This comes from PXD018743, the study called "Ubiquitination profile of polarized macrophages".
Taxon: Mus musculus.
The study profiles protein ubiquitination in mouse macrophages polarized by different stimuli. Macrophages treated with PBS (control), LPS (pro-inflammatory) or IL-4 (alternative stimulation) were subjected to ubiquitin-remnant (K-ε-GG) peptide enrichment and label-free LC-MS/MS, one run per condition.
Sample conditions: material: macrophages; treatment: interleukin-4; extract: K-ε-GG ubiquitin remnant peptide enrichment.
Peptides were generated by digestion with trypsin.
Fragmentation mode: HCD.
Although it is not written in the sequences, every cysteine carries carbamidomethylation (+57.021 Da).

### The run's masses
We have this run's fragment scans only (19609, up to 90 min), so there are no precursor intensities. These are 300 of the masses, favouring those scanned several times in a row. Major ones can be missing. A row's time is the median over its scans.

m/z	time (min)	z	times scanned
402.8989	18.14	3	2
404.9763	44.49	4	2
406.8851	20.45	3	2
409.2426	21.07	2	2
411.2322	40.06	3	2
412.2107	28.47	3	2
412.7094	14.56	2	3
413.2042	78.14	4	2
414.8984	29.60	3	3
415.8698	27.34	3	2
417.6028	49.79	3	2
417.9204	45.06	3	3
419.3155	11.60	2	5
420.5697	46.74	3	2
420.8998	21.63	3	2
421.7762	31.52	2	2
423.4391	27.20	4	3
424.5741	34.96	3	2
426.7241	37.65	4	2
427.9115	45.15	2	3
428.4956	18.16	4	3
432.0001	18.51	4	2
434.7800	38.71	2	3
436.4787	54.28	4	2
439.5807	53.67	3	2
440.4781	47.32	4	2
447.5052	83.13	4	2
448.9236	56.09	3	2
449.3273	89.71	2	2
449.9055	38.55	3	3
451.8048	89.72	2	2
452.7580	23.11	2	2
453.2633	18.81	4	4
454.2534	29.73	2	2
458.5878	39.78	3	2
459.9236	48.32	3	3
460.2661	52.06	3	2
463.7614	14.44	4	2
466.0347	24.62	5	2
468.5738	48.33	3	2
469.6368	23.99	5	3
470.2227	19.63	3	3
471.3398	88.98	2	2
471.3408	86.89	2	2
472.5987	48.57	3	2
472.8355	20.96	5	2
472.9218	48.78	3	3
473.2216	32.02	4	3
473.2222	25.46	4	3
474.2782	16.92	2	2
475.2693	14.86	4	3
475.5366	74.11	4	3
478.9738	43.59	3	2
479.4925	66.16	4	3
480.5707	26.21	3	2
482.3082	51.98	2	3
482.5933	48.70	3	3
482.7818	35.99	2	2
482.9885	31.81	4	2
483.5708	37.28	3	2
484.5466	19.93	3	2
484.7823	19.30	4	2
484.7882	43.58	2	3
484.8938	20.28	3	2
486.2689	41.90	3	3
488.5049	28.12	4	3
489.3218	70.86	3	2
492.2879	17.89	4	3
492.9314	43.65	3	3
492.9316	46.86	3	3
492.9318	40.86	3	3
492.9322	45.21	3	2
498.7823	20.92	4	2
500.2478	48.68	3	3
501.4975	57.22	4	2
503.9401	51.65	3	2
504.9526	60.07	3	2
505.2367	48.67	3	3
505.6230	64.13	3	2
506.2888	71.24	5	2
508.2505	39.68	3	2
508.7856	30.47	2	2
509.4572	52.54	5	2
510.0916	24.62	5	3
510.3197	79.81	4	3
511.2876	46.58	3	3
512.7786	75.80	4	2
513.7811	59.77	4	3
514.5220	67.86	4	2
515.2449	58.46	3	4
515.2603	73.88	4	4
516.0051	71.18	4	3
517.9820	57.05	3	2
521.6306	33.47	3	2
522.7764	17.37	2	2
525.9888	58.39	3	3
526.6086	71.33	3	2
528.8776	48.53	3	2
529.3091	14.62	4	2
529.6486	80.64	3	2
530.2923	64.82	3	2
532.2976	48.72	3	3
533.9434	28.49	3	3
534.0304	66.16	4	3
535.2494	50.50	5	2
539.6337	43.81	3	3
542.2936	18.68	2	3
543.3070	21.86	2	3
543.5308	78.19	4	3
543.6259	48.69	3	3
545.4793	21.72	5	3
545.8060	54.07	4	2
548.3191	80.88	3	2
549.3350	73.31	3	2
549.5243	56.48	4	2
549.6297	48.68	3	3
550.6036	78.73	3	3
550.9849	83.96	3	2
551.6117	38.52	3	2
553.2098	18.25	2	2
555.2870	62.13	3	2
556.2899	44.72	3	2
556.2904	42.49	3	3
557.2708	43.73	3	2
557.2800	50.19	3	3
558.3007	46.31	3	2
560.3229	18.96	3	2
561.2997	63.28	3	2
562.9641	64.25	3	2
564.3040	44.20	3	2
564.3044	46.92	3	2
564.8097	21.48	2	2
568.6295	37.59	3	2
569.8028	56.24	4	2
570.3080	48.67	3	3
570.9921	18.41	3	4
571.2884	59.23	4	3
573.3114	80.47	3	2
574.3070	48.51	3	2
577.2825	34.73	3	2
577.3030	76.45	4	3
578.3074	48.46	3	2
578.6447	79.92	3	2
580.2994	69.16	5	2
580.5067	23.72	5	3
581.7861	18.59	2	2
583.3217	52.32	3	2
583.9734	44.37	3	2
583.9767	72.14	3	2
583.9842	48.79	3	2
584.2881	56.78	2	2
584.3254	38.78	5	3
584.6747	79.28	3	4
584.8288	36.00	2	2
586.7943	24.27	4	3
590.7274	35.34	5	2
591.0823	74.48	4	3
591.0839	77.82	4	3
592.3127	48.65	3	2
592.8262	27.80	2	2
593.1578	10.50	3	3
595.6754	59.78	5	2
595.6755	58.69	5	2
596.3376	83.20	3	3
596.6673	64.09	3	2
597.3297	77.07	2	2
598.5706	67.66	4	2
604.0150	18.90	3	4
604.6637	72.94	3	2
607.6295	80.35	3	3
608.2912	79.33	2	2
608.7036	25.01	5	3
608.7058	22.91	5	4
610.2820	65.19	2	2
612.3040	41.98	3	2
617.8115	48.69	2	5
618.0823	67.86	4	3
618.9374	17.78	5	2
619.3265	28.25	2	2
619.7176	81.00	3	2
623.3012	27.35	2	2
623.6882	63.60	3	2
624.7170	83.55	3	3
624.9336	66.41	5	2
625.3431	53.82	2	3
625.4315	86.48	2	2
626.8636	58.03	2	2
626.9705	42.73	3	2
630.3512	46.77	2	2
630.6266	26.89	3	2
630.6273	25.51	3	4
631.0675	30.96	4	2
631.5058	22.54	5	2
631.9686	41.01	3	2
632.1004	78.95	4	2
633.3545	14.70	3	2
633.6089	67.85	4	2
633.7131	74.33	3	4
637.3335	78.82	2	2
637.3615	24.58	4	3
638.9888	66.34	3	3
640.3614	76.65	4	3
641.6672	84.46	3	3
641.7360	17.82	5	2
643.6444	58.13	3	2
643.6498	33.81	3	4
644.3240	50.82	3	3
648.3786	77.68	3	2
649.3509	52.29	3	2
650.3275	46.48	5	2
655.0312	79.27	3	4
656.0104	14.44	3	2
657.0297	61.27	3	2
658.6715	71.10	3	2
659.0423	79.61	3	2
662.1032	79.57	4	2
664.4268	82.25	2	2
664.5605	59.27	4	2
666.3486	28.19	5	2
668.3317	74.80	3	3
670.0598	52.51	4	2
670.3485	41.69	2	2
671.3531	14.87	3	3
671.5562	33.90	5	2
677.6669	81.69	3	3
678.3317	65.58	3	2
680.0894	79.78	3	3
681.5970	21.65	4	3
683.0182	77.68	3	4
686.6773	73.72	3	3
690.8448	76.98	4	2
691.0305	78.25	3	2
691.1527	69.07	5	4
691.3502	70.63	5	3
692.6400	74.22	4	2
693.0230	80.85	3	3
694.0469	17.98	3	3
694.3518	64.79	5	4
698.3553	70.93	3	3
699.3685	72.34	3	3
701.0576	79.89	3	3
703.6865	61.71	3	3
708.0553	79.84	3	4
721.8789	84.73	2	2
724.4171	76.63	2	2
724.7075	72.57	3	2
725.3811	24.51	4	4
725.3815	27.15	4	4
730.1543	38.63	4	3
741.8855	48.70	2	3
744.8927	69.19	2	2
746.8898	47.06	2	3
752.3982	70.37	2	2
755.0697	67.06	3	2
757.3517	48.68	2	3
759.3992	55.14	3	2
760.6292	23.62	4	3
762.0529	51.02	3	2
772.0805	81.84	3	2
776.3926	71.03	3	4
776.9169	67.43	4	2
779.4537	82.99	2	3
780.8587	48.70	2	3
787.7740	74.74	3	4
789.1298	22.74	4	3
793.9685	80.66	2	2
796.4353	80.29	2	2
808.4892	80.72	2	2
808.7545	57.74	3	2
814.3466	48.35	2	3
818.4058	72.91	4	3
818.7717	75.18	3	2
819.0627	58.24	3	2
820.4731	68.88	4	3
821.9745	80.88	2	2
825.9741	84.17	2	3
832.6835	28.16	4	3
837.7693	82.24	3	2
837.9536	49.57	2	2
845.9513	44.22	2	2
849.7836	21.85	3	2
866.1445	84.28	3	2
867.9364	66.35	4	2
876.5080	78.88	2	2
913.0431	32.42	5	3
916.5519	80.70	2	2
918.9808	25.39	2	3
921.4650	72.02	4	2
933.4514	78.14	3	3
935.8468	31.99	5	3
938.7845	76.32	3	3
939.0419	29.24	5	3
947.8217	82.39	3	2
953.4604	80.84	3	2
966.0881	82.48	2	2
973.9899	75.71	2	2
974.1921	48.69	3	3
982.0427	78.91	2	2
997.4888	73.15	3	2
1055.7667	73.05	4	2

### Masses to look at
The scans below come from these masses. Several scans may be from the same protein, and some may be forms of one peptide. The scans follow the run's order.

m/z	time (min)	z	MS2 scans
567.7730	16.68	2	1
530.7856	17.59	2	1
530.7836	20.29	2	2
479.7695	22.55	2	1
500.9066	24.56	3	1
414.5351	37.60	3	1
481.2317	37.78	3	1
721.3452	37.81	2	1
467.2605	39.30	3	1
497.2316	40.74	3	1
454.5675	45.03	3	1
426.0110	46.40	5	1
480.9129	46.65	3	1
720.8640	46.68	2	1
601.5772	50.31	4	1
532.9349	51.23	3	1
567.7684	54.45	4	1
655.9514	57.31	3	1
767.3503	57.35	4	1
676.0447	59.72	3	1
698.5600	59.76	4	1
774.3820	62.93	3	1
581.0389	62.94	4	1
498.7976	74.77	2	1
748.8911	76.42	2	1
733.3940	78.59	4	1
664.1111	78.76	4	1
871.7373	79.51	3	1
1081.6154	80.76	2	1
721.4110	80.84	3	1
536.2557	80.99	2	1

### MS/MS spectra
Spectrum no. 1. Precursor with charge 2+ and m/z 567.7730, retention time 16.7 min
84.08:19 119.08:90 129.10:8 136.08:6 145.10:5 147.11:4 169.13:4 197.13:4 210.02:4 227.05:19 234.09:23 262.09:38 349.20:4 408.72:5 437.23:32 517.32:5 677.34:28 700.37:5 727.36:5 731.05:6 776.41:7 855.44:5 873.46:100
Candidate: TCPVCK[GG]QK
Confidence: near certain, 99%
Source protein: E3 ubiquitin-protein ligase RNF13 (Rnf13, O54965)
Peak annotations:
84.08  Imm-K-NH3
129.10  y1-H2O
147.11  y1
169.13  internal PV-CO
197.13  internal PV
234.09  a2
262.09  b2
437.23  y6 2+
677.34  y4
727.36  internal PVCK[GG]Q
776.41  y5
873.46  y6

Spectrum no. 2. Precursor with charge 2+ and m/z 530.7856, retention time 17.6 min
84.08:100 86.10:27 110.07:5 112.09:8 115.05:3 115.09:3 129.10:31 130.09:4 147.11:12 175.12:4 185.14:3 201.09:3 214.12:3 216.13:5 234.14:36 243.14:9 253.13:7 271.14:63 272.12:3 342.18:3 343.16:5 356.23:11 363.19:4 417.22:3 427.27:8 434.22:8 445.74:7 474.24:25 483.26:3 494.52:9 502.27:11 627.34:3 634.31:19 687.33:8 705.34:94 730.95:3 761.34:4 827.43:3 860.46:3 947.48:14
Candidate: LK[GG]AAEAESK
Confidence: near certain, 99%
Source protein: Metastasis-associated protein MTA3 (Mta3, Q924K8) (or a close relative)
Peak annotations:
84.08  Imm-K-NH3
86.10  Imm-L/I
129.10  y1-H2O
130.09  y1-NH3
147.11  y1
201.09  internal AE
216.13  y2-H2O
234.14  y2
272.12  internal AAE
343.16  internal AAEA
356.23  b2
363.19  y3
427.27  b3
434.22  y4
474.24  y8 2+
627.34  b5
634.31  y6
687.33  y7-H2O
705.34  y7
827.43  b7
947.48  y8

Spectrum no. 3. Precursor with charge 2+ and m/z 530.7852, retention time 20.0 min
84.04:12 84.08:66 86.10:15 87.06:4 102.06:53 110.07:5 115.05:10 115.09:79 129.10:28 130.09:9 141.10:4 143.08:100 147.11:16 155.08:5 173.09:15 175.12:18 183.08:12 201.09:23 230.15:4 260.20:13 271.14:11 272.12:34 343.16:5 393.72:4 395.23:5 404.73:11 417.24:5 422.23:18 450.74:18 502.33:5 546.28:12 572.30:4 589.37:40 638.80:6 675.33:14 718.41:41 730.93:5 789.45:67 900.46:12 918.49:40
Candidate: AAEAESK[GG]LK
Confidence: near certain, 99%
Source protein: Metastasis-associated protein MTA3 (Mta3, Q924K8) (or a close relative)
Peak annotations:
84.04  Imm-E-H2O
84.08  Imm-K-NH3
86.10  Imm-L/I
102.06  Imm-E
115.09  a2
129.10  y1-H2O
130.09  y1-NH3
143.08  b2
147.11  y1
173.09  internal AE-CO
183.08  internal AE-H2O
201.09  internal AE
260.20  y2
272.12  b3
343.16  b4
395.23  y6 2+
450.74  y7-H2O 2+
502.33  y3
572.30  internal ESK[GG]L
589.37  y4
718.41  y5
789.45  y6
918.49  y7

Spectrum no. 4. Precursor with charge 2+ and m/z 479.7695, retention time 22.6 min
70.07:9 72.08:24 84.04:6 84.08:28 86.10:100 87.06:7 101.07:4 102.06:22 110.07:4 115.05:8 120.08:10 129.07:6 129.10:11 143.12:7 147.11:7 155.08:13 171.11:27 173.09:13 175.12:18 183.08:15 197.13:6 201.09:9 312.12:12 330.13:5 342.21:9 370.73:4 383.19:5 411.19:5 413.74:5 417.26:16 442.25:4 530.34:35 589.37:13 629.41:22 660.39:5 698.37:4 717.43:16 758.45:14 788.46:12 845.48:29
Candidate: EAEVLK[GG]R
Confidence: near certain, 99%
Source protein: Nuclear antigen Sp100 (Sp100, F6WL90)
Peak annotations:
72.08  Imm-V
84.04  Imm-E-H2O
86.10  Imm-L/I
102.06  a1
173.09  a2
175.12  y1
183.08  b2-H2O
201.09  b2
312.12  b3-H2O
330.13  b3
370.73  y5-H2O 2+
411.19  b4-H2O
417.26  y2
530.34  y3
629.41  y4
758.45  y5

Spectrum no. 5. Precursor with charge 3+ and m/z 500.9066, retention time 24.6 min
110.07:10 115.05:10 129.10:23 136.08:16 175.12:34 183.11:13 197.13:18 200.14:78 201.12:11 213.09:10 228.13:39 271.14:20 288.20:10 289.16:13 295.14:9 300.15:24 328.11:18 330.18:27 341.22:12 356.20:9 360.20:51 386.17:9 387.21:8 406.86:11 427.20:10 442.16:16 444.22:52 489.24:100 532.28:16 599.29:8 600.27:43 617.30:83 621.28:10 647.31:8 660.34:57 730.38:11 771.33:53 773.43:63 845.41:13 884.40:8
Candidate: SK[GG]NPDDLQEANR
Confidence: near certain, 99%
Source protein: ADP-ribosylation factor-binding protein GGA3 (Gga3, Q8BMI3)
Peak annotations:
175.12  y1
213.09  internal PD
271.14  b4 2+
289.16  y2
300.15  y5-H2O 2+
328.11  internal PDD
330.18  b2
360.20  y3
386.17  b6 2+
427.20  b3-NH3
442.16  internal NPDD
444.22  b3
489.24  y4
599.29  y5-H2O
600.27  y5-NH3
617.30  y5
730.38  y6
771.33  b6
845.41  y7
884.40  b7

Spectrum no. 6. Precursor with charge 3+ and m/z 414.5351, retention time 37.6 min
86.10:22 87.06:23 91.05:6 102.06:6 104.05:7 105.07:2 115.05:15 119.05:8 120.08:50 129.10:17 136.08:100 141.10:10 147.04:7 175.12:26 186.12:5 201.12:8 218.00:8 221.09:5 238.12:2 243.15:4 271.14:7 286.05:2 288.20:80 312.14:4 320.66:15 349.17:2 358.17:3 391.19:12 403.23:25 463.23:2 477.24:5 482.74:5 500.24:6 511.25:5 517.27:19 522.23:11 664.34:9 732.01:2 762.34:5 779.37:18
Candidate: YGK[GG]DFNDIR
Confidence: near certain, 99%
Source protein: Metastasis-associated protein MTA3 (Mta3, Q924K8) (or a close relative)
Peak annotations:
86.10  Imm-L/I
87.06  Imm-N
120.08  Imm-F
136.08  Imm-Y
175.12  y1
221.09  b2
288.20  y2
358.17  internal K[GG]D
403.23  y3
463.23  b3
500.24  y4-NH3
511.25  y7 2+
517.27  y4
664.34  y5
762.34  y6-NH3
779.37  y6

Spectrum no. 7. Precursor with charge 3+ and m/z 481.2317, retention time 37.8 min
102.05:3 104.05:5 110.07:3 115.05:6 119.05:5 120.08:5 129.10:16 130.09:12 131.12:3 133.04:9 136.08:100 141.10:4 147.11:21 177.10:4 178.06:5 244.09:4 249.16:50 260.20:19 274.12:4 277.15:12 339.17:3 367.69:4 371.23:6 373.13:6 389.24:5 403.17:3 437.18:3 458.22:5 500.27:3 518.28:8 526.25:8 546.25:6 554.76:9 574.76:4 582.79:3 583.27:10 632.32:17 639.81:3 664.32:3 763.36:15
Candidate: YLCK[GG]MNEEIK
Confidence: near certain, 99%
Source protein: Zinc finger E-box-binding homeobox 2 (Zeb2, Q9R0G7)
Peak annotations:
102.05  Imm-E
104.05  Imm-M
129.10  y1-H2O
130.09  y1-NH3
133.04  Imm-C(cam)
136.08  Imm-Y
147.11  y1
244.09  internal NE
249.16  a2
260.20  y2
274.12  internal LC
277.15  b2
371.23  y3-H2O
373.13  internal NEE
389.24  y3
403.17  internal CK[GG]
437.18  b3
500.27  y4-H2O
518.28  y4
574.76  y8-NH3 2+
583.27  y8 2+
632.32  y5
639.81  y9 2+
763.36  y6

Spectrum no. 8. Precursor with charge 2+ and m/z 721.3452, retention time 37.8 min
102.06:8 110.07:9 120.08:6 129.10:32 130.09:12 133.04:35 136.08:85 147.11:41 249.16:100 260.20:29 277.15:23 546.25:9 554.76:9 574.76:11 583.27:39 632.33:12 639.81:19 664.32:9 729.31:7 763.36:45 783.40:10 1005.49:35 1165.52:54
The same neutral mass as scan 7, at another charge and at about the same time. Recurring here: scan 7's b2, y1, y2, y5, y6, y8 2+ and y9 2+.
Candidate: YLCK[GG]MNEEIK
Confidence: near certain, 99%
Source protein: Zinc finger E-box-binding homeobox 2 (Zeb2, Q9R0G7)
Peak annotations:
102.06  Imm-E
129.10  y1-H2O
130.09  y1-NH3
133.04  Imm-C(cam)
136.08  Imm-Y
147.11  y1
249.16  a2
260.20  y2
277.15  b2
574.76  y8-NH3 2+
583.27  y8 2+
632.33  y5
639.81  y9 2+
763.36  y6
1165.52  y8

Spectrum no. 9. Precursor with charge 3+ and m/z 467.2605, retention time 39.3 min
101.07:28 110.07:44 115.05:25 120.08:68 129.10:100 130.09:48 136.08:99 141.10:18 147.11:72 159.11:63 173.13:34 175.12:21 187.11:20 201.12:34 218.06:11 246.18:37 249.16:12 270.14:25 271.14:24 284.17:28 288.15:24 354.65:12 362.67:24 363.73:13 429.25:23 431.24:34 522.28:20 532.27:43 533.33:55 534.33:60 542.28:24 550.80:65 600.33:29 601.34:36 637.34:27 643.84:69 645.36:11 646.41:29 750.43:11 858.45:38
Candidate: ISVK[GG]EQGLFHK
Confidence: near certain, 99%
Source protein: Intermembrane lipid transfer protein VPS13C (Vps13c, Q8BX70)
Peak annotations:
101.07  Imm-Q
110.07  Imm-H
120.08  Imm-F
129.10  y1-H2O
130.09  y1-NH3
147.11  y1
159.11  internal SV-CO
173.13  a2
187.11  internal SV
201.12  b2
284.17  y2
429.25  internal SVK[GG]
431.24  y3
542.28  y8-NH3 2+
550.80  y8 2+
600.33  y9 2+
601.34  y5
643.84  y10 2+
858.45  y7

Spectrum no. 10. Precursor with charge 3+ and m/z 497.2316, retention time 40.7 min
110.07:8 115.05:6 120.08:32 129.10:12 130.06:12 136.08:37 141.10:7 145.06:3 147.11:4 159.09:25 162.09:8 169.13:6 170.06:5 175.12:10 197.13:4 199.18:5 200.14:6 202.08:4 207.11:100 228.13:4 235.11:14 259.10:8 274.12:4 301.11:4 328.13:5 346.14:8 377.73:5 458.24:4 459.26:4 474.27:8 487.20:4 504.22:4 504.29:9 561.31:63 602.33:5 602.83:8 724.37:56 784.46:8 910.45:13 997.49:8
Candidate: SFSGNSWYGSK[GG]R
Confidence: near certain, 99%
Source protein: C-type lectin domain family 7 member A (Clec7a, Q6QLQ4)
Peak annotations:
120.08  Imm-F
136.08  Imm-Y
145.06  internal SG
159.09  Imm-W
175.12  y1
202.08  internal NS
207.11  a2
235.11  b2
259.10  internal SGN
274.12  internal SW
346.14  internal SGNS
504.29  y3
561.31  y4
724.37  y5
910.45  y6
997.49  y7

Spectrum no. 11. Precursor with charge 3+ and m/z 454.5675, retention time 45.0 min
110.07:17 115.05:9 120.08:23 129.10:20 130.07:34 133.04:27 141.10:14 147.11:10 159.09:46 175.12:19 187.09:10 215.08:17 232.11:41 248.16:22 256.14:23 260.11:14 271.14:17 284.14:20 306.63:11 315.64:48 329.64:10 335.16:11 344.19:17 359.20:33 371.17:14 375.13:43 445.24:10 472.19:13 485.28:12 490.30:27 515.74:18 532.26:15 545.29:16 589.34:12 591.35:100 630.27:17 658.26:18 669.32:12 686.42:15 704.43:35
Candidate: CVDPWLTK[GG]TK
Confidence: near certain, 99%
Source protein: E3 ubiquitin-protein ligase RNF13 (Rnf13, O54965)
Peak annotations:
129.10  y1-H2O
133.04  a1
147.11  y1
159.09  Imm-W
232.11  a2
248.16  y2
256.14  internal PW-CO
260.11  b2
284.14  internal PW
344.19  internal TK[GG]
375.13  b3
445.24  internal TK[GG]T
472.19  b4
485.28  y7-H2O 2+
490.30  y3
591.35  y4
630.27  a5
658.26  b5
686.42  y5-H2O
704.43  y5

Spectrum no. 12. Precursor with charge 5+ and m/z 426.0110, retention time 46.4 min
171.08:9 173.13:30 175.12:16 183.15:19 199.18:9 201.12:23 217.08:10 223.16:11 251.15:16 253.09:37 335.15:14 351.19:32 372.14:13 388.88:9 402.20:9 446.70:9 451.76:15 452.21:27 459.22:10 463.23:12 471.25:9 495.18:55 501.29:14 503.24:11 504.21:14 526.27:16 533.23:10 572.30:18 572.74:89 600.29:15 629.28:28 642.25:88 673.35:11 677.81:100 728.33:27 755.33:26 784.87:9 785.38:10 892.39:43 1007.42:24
Candidate: VTDK[GG]LTPIHDHIFCCR
Confidence: near certain, 99%
Source protein: Proteasome subunit beta type-6 (Psmb6, Q60692)
Peak annotations:
173.13  a2
175.12  y1
201.12  b2
217.08  internal TD
223.16  internal IH-CO
251.15  internal IH
253.09  internal HD
335.15  y2
446.70  y6 2+
452.21  y10 3+
459.22  internal TDK[GG]
463.23  internal PIHD
471.25  internal DK[GG]L
495.18  y3
504.21  y7 2+
572.30  internal TDK[GG]L
572.74  y8 2+
600.29  internal PIHDH
629.28  y9 2+
642.25  y4
677.81  y10 2+
728.33  y11 2+
755.33  y5
784.87  y12 2+
785.38  y12 2+ iso1
892.39  y6
1007.42  y7

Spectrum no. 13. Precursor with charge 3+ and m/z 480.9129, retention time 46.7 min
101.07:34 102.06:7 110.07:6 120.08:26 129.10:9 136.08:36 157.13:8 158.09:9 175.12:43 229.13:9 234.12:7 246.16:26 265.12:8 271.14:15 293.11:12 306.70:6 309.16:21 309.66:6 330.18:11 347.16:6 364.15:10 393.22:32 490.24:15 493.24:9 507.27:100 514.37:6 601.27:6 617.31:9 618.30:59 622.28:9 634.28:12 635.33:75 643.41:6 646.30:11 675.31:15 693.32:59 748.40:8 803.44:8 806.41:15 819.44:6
Candidate: SK[GG]YEALQNFAR
Confidence: near certain, 99%
Source protein: Transcription factor MafG (Mafg, O54790)
Peak annotations:
101.07  Imm-Q
102.06  Imm-E
120.08  Imm-F
136.08  Imm-Y
158.09  y1-NH3
175.12  y1
229.13  y2-NH3
246.16  y2
265.12  internal YE-CO
293.11  internal YE
309.66  y5-NH3 2+
330.18  b2
347.16  b5 2+
364.15  internal YEA
393.22  y3
490.24  y4-NH3
493.24  b3
507.27  y4
618.30  y5-NH3
622.28  b4
635.33  y5
675.31  b5-H2O
693.32  b5
748.40  y6
806.41  b6
819.44  y7

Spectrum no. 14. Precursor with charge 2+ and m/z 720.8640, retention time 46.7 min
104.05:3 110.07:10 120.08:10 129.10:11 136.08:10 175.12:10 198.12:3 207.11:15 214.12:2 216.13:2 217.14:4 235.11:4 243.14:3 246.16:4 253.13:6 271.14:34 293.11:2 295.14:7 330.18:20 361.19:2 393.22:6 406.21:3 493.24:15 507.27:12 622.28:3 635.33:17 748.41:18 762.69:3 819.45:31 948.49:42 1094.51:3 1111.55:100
Same neutral mass as scan 13, in a different charge state and at about the same time. The peaks in common include scan 13's b4, y1, y2, y3, y4, y5, y6 and y7.
Candidate: SK[GG]YEALQNFAR
Confidence: near certain, 99%
Source protein: Transcription factor MafG (Mafg, O54790)
Peak annotations:
120.08  Imm-F
136.08  Imm-Y
175.12  y1
246.16  y2
293.11  internal YE
330.18  b2
393.22  y3
406.21  internal K[GG]Y
493.24  b3
507.27  y4
622.28  b4
635.33  y5
748.41  y6
819.45  y7
948.49  y8
1111.55  y9

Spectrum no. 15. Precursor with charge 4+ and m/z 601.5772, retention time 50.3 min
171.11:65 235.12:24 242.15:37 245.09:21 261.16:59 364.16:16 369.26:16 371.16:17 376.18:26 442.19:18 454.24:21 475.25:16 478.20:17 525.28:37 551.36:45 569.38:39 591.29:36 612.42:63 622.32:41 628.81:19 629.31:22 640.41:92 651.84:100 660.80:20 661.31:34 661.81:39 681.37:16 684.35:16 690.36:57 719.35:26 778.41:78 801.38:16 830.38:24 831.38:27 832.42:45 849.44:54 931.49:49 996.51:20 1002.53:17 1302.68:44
Candidate: AVLQPHENIVPNK[GG]AGVFVDNK
Confidence: near certain, 99%
Source protein: Zinc finger E-box-binding homeobox 2 (Zeb2, Q9R0G7)
Peak annotations:
171.11  b2
261.16  y2
364.16  internal PHE
376.18  y3
454.24  internal PNK[GG]
475.25  y4
478.20  internal PHEN
525.28  internal PNK[GG]A
591.29  internal PHENI
622.32  y5
651.84  y11 2+
681.37  internal PNK[GG]AGV
690.36  internal PHENIV
778.41  y7
832.42  y8-NH3
849.44  y8
996.51  y17 2+
1002.53  b9
1302.68  y11

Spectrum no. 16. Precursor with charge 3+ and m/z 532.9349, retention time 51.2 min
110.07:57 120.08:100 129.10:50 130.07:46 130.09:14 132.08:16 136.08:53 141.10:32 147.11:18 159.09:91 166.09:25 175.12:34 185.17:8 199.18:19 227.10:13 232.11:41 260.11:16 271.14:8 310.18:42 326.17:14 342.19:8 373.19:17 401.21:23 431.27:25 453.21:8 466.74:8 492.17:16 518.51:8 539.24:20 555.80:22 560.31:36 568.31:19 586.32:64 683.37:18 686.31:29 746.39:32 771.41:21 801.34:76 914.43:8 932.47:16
Candidate: IK[GG]TEPLDFNDYK
Confidence: near certain, 99%
Source protein: Zinc finger E-box-binding homeobox 2 (Zeb2, Q9R0G7)
Peak annotations:
120.08  Imm-F
129.10  y1-H2O
130.09  y1-NH3
136.08  Imm-Y
147.11  y1
227.10  internal EP
310.18  y2
326.17  internal PLD
342.19  b5 2+
492.17  internal DFND
539.24  y4
568.31  b4-H2O
586.32  b4
683.37  b5
686.31  y5
801.34  y6
914.43  y7

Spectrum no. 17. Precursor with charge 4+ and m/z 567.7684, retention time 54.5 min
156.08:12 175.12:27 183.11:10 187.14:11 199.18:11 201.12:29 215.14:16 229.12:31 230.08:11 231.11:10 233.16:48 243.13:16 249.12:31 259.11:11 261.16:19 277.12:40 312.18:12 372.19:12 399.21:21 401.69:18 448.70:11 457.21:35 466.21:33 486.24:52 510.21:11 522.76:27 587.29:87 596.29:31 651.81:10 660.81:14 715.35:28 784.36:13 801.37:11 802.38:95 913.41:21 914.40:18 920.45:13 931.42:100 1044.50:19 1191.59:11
Candidate: IDNSK[GG]EFEFIESQTSSHR
Confidence: near certain, 99%
Source protein: C-type lectin domain family 7 member A (Clec7a, Q6QLQ4)
Peak annotations:
175.12  y1
201.12  a2
215.14  internal IE-CO
229.12  b2
230.08  internal DN
233.16  internal FI-CO
243.13  internal IE
249.12  internal EF-CO
259.11  internal EF-H2O
261.16  internal FI
277.12  internal EF
312.18  y2
372.19  internal K[GG]E
399.21  y3
401.69  y7 2+
457.21  y8-H2O 2+
466.21  y8 2+
486.24  y4
522.76  y9 2+
587.29  y5
596.29  y10 2+
651.81  y11-H2O 2+
660.81  y11 2+
715.35  y6
801.37  b6
802.38  y7
913.41  y8-H2O
914.40  y8-NH3
931.42  y8
1044.50  y9
1191.59  y10

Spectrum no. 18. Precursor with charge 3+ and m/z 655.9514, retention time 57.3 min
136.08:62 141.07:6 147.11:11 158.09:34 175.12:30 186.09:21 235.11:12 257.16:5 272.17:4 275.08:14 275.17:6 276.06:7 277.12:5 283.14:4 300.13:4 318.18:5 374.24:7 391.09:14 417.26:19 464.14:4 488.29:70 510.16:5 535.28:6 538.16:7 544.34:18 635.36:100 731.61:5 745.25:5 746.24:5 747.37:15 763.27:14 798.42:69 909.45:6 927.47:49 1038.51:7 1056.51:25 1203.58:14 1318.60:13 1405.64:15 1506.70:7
Candidate: NANCTSDFEEYFAK[GG]R
Confidence: near certain, 99%
Source protein: Zinc finger E-box-binding homeobox 2 (Zeb2, Q9R0G7)
Peak annotations:
136.08  Imm-Y
158.09  a2
175.12  y1
186.09  b2
275.08  internal NC
277.12  internal FE
300.13  b3
318.18  y4 2+
417.26  y2
464.14  internal CTSD
488.29  y3
635.36  y4
745.25  b7-H2O
746.24  b7-NH3
763.27  b7
798.42  y5
909.45  y6-H2O
927.47  y6
1056.51  y7
1203.58  y8
1318.60  y9
1405.64  y10
1506.70  y11

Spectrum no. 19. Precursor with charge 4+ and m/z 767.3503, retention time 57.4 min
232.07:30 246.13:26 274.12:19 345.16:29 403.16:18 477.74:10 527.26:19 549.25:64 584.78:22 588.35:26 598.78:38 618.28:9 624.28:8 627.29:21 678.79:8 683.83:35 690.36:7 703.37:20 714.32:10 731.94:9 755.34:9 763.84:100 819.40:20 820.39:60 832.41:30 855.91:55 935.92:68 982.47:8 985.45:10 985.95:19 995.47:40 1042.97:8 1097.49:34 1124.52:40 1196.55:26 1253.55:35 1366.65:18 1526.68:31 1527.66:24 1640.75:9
Candidate: FK[GG]KGDEYDVCAICLEEYEDGDKLR
Confidence: toss-up, 50%
Also possible: FKK[GG]GDEYDVCAICLEEYEDGDKLR (toss-up, 50%)
Source protein: E3 ubiquitin-protein ligase RNF13 (Rnf13, O54965)
Peak annotations (best match):
232.07  internal CA
246.13  internal IC-CO
274.12  internal IC
345.16  internal CAI
403.16  internal CLE
549.25  b8 2+
588.35  y5
598.78  b9 2+
618.28  y10-H2O 2+
624.28  y15 3+
627.29  y10 2+
678.79  b10 2+
683.83  y11 2+
690.36  b5
703.37  y6
714.32  b11 2+
755.34  y12-NH3 2+
763.84  y12 2+
819.40  b6
820.39  y13 2+
832.41  y7
855.91  y14 2+
935.92  y15 2+
982.47  b7
985.45  y16 2+
985.95  y16 2+ iso1
995.47  y8
1042.97  y17 2+
1097.49  b8
1124.52  y9
1196.55  b9
1253.55  y10
1366.65  y11
1526.68  y12

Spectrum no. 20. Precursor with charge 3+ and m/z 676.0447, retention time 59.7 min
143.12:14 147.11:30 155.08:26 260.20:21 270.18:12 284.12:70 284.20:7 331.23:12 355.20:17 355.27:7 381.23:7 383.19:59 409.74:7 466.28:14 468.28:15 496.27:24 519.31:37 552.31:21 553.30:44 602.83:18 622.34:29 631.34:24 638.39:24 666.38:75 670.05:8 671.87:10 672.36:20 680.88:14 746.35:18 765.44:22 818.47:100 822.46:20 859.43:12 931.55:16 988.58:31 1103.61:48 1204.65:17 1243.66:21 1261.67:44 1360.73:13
Candidate: GEPLRIVNTSDVSDGILLK
Confidence: likely, 75%
Source protein: Intermembrane lipid transfer protein VPS13C (Vps13c, Q8BX70), if the peptide is right
Peak annotations:
147.11  y1
260.20  y2
284.12  b3
284.20  internal GIL
355.27  y3-H2O
622.34  y12-H2O 2+
631.34  y12 2+
666.38  b6
670.05  precursor-H2O 3+
671.87  y13-H2O 2+
672.36  y13-NH3 2+
680.88  y13 2+
1243.66  y12-H2O
1261.67  y12
1360.73  y13

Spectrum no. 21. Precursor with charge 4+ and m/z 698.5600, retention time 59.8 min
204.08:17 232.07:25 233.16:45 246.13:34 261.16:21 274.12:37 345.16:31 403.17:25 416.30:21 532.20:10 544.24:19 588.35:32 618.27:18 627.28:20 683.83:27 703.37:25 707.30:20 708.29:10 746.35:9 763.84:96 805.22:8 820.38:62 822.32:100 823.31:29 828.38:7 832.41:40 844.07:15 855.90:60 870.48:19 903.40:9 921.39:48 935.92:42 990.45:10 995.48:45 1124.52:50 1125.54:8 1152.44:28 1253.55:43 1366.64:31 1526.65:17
Candidate: K[GG]GDEYDVCAICLEEYEDGDKLR
Confidence: near certain, 99%
Source protein: E3 ubiquitin-protein ligase RNF13 (Rnf13, O54965)
Peak annotations:
204.08  internal CA-CO
232.07  internal CA
246.13  internal IC-CO
274.12  internal IC
345.16  internal CAI
403.17  internal CLE
416.30  y3
532.20  b8-H2O 2+
544.24  b4
588.35  y5
618.27  y10-H2O 2+
627.28  y10 2+
683.83  y11 2+
703.37  y6
707.30  b5
763.84  y12 2+
820.38  y13 2+
822.32  b6
832.41  y7
855.90  y14 2+
921.39  b7
935.92  y15 2+
995.48  y8
1124.52  y9
1253.55  y10
1366.64  y11

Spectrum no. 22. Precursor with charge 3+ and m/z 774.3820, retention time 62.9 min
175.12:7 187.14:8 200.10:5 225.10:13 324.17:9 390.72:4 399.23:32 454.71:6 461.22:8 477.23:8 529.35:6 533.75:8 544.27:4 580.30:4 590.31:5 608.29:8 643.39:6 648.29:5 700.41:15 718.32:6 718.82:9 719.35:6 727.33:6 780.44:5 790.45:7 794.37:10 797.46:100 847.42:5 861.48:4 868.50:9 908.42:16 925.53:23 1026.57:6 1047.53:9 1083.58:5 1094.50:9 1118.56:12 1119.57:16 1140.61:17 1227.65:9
Candidate: SHVHFWNWSGGTGAPGNGLLAR
Confidence: near certain, 99%
Source protein: Echinoderm microtubule-associated protein-like 3 (Eml3, Q8VC03)
Peak annotations:
175.12  y1
225.10  b2
324.17  b3
390.72  y8-NH3 2+
399.23  y8 2+
454.71  b7 2+
461.22  b4
529.35  y5
580.30  a5
608.29  b5
643.39  y6
648.29  b11 2+
700.41  y7
718.32  b13-H2O 2+
718.82  b13-H2O 2+ iso1
727.33  b13 2+
780.44  y8-NH3
794.37  b6
797.46  y8
868.50  y9
908.42  b7
925.53  y10
1026.57  y11
1083.58  y12
1094.50  b8
1140.61  y13
1227.65  y14

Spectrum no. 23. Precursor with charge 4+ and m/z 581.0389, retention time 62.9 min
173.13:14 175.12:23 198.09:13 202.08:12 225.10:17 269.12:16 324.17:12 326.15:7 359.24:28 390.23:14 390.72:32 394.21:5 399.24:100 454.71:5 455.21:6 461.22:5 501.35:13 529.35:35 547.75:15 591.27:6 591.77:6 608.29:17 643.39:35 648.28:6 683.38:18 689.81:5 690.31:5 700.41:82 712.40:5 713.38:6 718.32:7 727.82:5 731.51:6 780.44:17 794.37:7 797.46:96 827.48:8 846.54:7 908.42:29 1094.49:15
Same neutral mass as scan 22, at another charge and at about the same time. Shared peaks include that scan's b8, b11 2+, y1, y5, y6, y7, y8 and y8 2+.
Candidate: SHVHFWNWSGGTGAPGNGLLAR
Confidence: near certain, 99%
Source protein: Echinoderm microtubule-associated protein-like 3 (Eml3, Q8VC03)
Peak annotations:
175.12  y1
202.08  internal SGG
225.10  b2
269.12  internal PGN
324.17  b3
326.15  internal PGNG
359.24  y3
390.72  y8-NH3 2+
399.24  y8 2+
454.71  b7 2+
455.21  b7 2+ iso1
461.22  b4
529.35  y5
547.75  b8 2+
591.27  b9 2+
591.77  b9 2+ iso1
608.29  b5
643.39  y6
648.28  b11 2+
683.38  y7-NH3
689.81  b12-H2O 2+
690.31  b12-NH3 2+
700.41  y7
718.32  b13-H2O 2+
780.44  y8-NH3
794.37  b6
797.46  y8
908.42  b7
1094.49  b8

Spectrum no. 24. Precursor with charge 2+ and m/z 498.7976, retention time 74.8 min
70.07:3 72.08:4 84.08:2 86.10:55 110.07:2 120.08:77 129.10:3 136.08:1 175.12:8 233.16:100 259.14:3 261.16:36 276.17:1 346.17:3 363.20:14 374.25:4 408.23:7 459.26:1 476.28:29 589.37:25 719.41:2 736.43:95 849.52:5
Candidate: unknown

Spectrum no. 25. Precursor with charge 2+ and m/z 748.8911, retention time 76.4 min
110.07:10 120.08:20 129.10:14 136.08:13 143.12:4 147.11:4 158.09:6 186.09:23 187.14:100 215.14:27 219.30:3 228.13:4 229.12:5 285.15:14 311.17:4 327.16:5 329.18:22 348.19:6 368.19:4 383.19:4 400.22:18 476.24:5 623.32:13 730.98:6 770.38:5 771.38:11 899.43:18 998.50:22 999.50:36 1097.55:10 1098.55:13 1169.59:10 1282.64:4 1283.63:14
Candidate: TINAVVEFFQSNK
Confidence: near certain, 99%
Source protein: Intermembrane lipid transfer protein VPS13C (Vps13c, Q8BX70)
Peak annotations:
120.08  Imm-F
129.10  y1-H2O
147.11  y1
158.09  internal NA-CO
186.09  internal NA
187.14  a2
215.14  b2
228.13  internal IN
229.12  internal VE
285.15  internal NAV
311.17  b3-H2O
329.18  b3
348.19  y3
383.19  b4-NH3
400.22  b4
476.24  y4
623.32  y5
770.38  y6
899.43  y7
998.50  y8
1097.55  y9
1098.55  y9 iso1
1282.64  y11

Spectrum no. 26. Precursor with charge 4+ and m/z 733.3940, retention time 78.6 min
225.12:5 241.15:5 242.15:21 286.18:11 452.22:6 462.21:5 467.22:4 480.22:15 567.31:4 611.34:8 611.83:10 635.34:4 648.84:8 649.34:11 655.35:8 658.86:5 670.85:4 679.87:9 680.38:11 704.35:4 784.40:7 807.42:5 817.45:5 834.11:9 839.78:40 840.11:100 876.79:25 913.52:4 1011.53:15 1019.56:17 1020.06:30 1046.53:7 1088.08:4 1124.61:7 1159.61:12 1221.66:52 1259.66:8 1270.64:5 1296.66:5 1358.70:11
Candidate: TAIQPGTSHPDIQLLHPINLEFFVSR
Confidence: very likely, 90%
Source protein: Intermembrane lipid transfer protein VPS13C (Vps13c, Q8BX70)
Peak annotations:
286.18  b3
480.22  internal PGTSH
567.31  internal PDIQL
611.34  y10 2+
611.83  y10 2+ iso1
655.35  y5
670.85  y11-H2O 2+
679.87  y11 2+
784.40  y6
807.42  y21 3+
839.78  y22 3+
840.11  y22 3+ iso1
913.52  y15 2+
1011.53  y8
1019.56  y17 2+
1020.06  y17 2+ iso1
1088.08  y18 2+
1124.61  y9
1221.66  y10
1358.70  y11

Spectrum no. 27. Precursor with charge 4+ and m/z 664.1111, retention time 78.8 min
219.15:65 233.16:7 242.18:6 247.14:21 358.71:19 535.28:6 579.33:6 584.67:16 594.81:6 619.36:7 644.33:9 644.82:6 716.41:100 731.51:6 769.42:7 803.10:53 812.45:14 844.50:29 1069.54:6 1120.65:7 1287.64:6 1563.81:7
Candidate: FVTSCSRPPLLGFAYLKPPFSIR
Confidence: very likely, 90%
Source protein: Ubiquitin-protein ligase E3B (Ube3b, Q9ES34)
Peak annotations:
219.15  a2
242.18  internal LK
247.14  b2
358.71  y6 2+
619.36  y5
716.41  y6
769.42  y20 3+
803.10  y21 3+
844.50  y7
1120.65  y9

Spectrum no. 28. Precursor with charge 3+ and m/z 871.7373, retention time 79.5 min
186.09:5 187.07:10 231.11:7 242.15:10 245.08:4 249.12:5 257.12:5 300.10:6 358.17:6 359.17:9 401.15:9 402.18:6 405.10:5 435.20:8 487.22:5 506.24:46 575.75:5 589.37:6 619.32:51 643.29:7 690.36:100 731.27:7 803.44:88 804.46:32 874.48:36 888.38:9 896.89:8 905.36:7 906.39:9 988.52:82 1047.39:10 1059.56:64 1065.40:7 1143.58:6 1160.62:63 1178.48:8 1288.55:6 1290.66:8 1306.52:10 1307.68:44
Candidate: EGMTK[GG]DECLQFTANALALAMER
Confidence: near certain, 99%
Source protein: Proteasome subunit beta type-6 (Psmb6, Q60692)
Peak annotations:
186.09  internal AN
187.07  b2
231.11  internal FT-H2O
242.15  internal LQ
249.12  internal FT
257.12  internal ANA
300.10  b3-H2O
358.17  internal K[GG]D
401.15  b4-H2O
402.18  internal CLQ
405.10  internal DEC
435.20  y3
487.22  internal K[GG]DE
506.24  y4
619.32  y5
643.29  b5-H2O
690.36  y6
803.44  y7
874.48  y8
896.89  b15-H2O 2+
905.36  b7
988.52  y9
1047.39  b8-H2O
1059.56  y10
1065.40  b8
1143.58  y11-NH3
1160.62  y11
1178.48  b9
1290.66  y12-NH3
1307.68  y12

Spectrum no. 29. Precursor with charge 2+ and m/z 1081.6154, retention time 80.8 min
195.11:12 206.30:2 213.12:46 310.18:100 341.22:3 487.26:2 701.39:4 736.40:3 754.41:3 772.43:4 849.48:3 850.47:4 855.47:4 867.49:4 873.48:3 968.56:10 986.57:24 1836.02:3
Candidate: QVLLGDQIPK[GG]FTIATLPPP
Confidence: very likely, 90%
Source protein: Proteasome subunit beta type-6 (Psmb6, Q60692)
Peak annotations:
195.11  y2-H2O
213.12  y2
310.18  y3
341.22  b3
487.26  internal PK[GG]F
736.40  b7-H2O
754.41  b7
849.48  b8-H2O
850.47  b8-NH3
867.49  b8
1836.02  b16-NH3

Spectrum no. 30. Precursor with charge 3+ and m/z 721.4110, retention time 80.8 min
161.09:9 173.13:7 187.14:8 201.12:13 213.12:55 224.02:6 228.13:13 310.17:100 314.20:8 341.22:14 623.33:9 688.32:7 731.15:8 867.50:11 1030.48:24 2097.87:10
The same neutral mass as scan 29, at another charge and at about the same time. Shared peaks include that scan's b3, b8, y2 and y3.
Candidate: QVLLGDQIPK[GG]FTIATLPPP
Confidence: very likely, 90%
Source protein: Proteasome subunit beta type-6 (Psmb6, Q60692)
Peak annotations:
213.12  y2
228.13  b2
310.17  y3
341.22  b3
867.50  b8

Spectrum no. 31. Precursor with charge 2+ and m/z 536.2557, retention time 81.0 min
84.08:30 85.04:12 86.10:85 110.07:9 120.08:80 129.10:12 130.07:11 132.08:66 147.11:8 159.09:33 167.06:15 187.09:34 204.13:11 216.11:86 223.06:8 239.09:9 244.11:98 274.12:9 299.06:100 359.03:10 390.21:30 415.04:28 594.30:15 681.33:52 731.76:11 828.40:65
Candidate: GWFSGFWGK
Confidence: very likely, 95%
Source protein: Intermembrane lipid transfer protein VPS13C (Vps13c, Q8BX70)
Peak annotations:
84.08  Imm-K-NH3
120.08  Imm-F
129.10  y1-H2O
147.11  y1
159.09  Imm-W
204.13  y2
216.11  a2
244.11  b2
390.21  y3
594.30  y5
681.33  y6
828.40  y7

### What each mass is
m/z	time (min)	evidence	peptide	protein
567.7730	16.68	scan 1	TCPVCK[GG]QK	Rnf13
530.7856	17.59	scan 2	LK[GG]AAEAESK	Mta3 (or a close relative)
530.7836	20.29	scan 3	AAEAESK[GG]LK	Mta3 (or a close relative)
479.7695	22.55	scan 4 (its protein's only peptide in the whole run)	EAEVLK[GG]R	Sp100 (rests on one peptide)
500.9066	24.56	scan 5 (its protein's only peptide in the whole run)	SK[GG]NPDDLQEANR	Gga3 (rests on one peptide)
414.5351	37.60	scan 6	YGK[GG]DFNDIR	Mta3 (or a close relative)
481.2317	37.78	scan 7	YLCK[GG]MNEEIK	Zeb2
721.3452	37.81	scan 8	YLCK[GG]MNEEIK	Zeb2
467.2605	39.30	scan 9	ISVK[GG]EQGLFHK	Vps13c
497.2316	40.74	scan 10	SFSGNSWYGSK[GG]R	Clec7a
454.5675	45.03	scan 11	CVDPWLTK[GG]TK	Rnf13
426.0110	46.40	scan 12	VTDK[GG]LTPIHDHIFCCR	Psmb6
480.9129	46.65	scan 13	SK[GG]YEALQNFAR	Mafg
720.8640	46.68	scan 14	SK[GG]YEALQNFAR	Mafg
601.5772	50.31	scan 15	AVLQPHENIVPNK[GG]AGVFVDNK	Zeb2
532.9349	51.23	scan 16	IK[GG]TEPLDFNDYK	Zeb2
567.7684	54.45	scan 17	IDNSK[GG]EFEFIESQTSSHR	Clec7a
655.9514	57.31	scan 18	NANCTSDFEEYFAK[GG]R	Zeb2
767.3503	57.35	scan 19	FK[GG]KGDEYDVCAICLEEYEDGDKLR (site uncertain)	Rnf13
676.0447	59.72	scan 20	GEPLRIVNTSDVSDGILLK (uncertain)	Vps13c, if the peptide is right
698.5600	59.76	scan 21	K[GG]GDEYDVCAICLEEYEDGDKLR	Rnf13
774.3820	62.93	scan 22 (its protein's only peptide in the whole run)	SHVHFWNWSGGTGAPGNGLLAR	Eml3 (rests on one peptide)
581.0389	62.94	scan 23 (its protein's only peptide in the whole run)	SHVHFWNWSGGTGAPGNGLLAR	Eml3 (rests on one peptide)
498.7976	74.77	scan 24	not assigned	-
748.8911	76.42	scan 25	TINAVVEFFQSNK	Vps13c
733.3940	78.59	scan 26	TAIQPGTSHPDIQLLHPINLEFFVSR	Vps13c
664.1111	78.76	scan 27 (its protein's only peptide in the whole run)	FVTSCSRPPLLGFAYLKPPFSIR	Ube3b (rests on one peptide)
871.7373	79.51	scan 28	EGMTK[GG]DECLQFTANALALAMER	Psmb6
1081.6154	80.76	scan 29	QVLLGDQIPK[GG]FTIATLPPP	Psmb6
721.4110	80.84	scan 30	QVLLGDQIPK[GG]FTIATLPPP	Psmb6
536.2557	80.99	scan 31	GWFSGFWGK	Vps13c

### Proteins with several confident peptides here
- Scans 1, 11, 19 and 21: 4 peptides of E3 ubiquitin-protein ligase RNF13 (Rnf13, O54965). These scans cover residues 231-254, 266-275 and 277-284 of its 381 residues.
- Scans 2, 3 and 6: 3 peptides of Metastasis-associated protein MTA3 (Mta3, Q924K8). These scans cover residues 285-293 and 324-334 of its 591 residues. Each could also come from a close relative.
- Scans 7, 8, 15, 16 and 18: 4 peptides of Zinc finger E-box-binding homeobox 2 (Zeb2, Q9R0G7). These scans cover residues 137-151, 390-401 and 602-632 of its 1215 residues.
- Scans 9, 25, 26 and 31: 4 peptides of Intermembrane lipid transfer protein VPS13C (Vps13c, Q8BX70). These scans cover residues 471-479, 639-651, 1302-1327 and 3684-3694 of its 3748 residues. Scan 20 may belong here too.
- Scans 10 and 17: 2 peptides of C-type lectin domain family 7 member A (Clec7a, Q6QLQ4). These scans cover residues 134-145 and 157-174 of its 244 residues.
- Scans 12, 28, 29 and 30: 3 peptides of Proteasome subunit beta type-6 (Psmb6, Q60692). These scans cover residues 63-78, 178-199 and 220-238 of its 238 residues.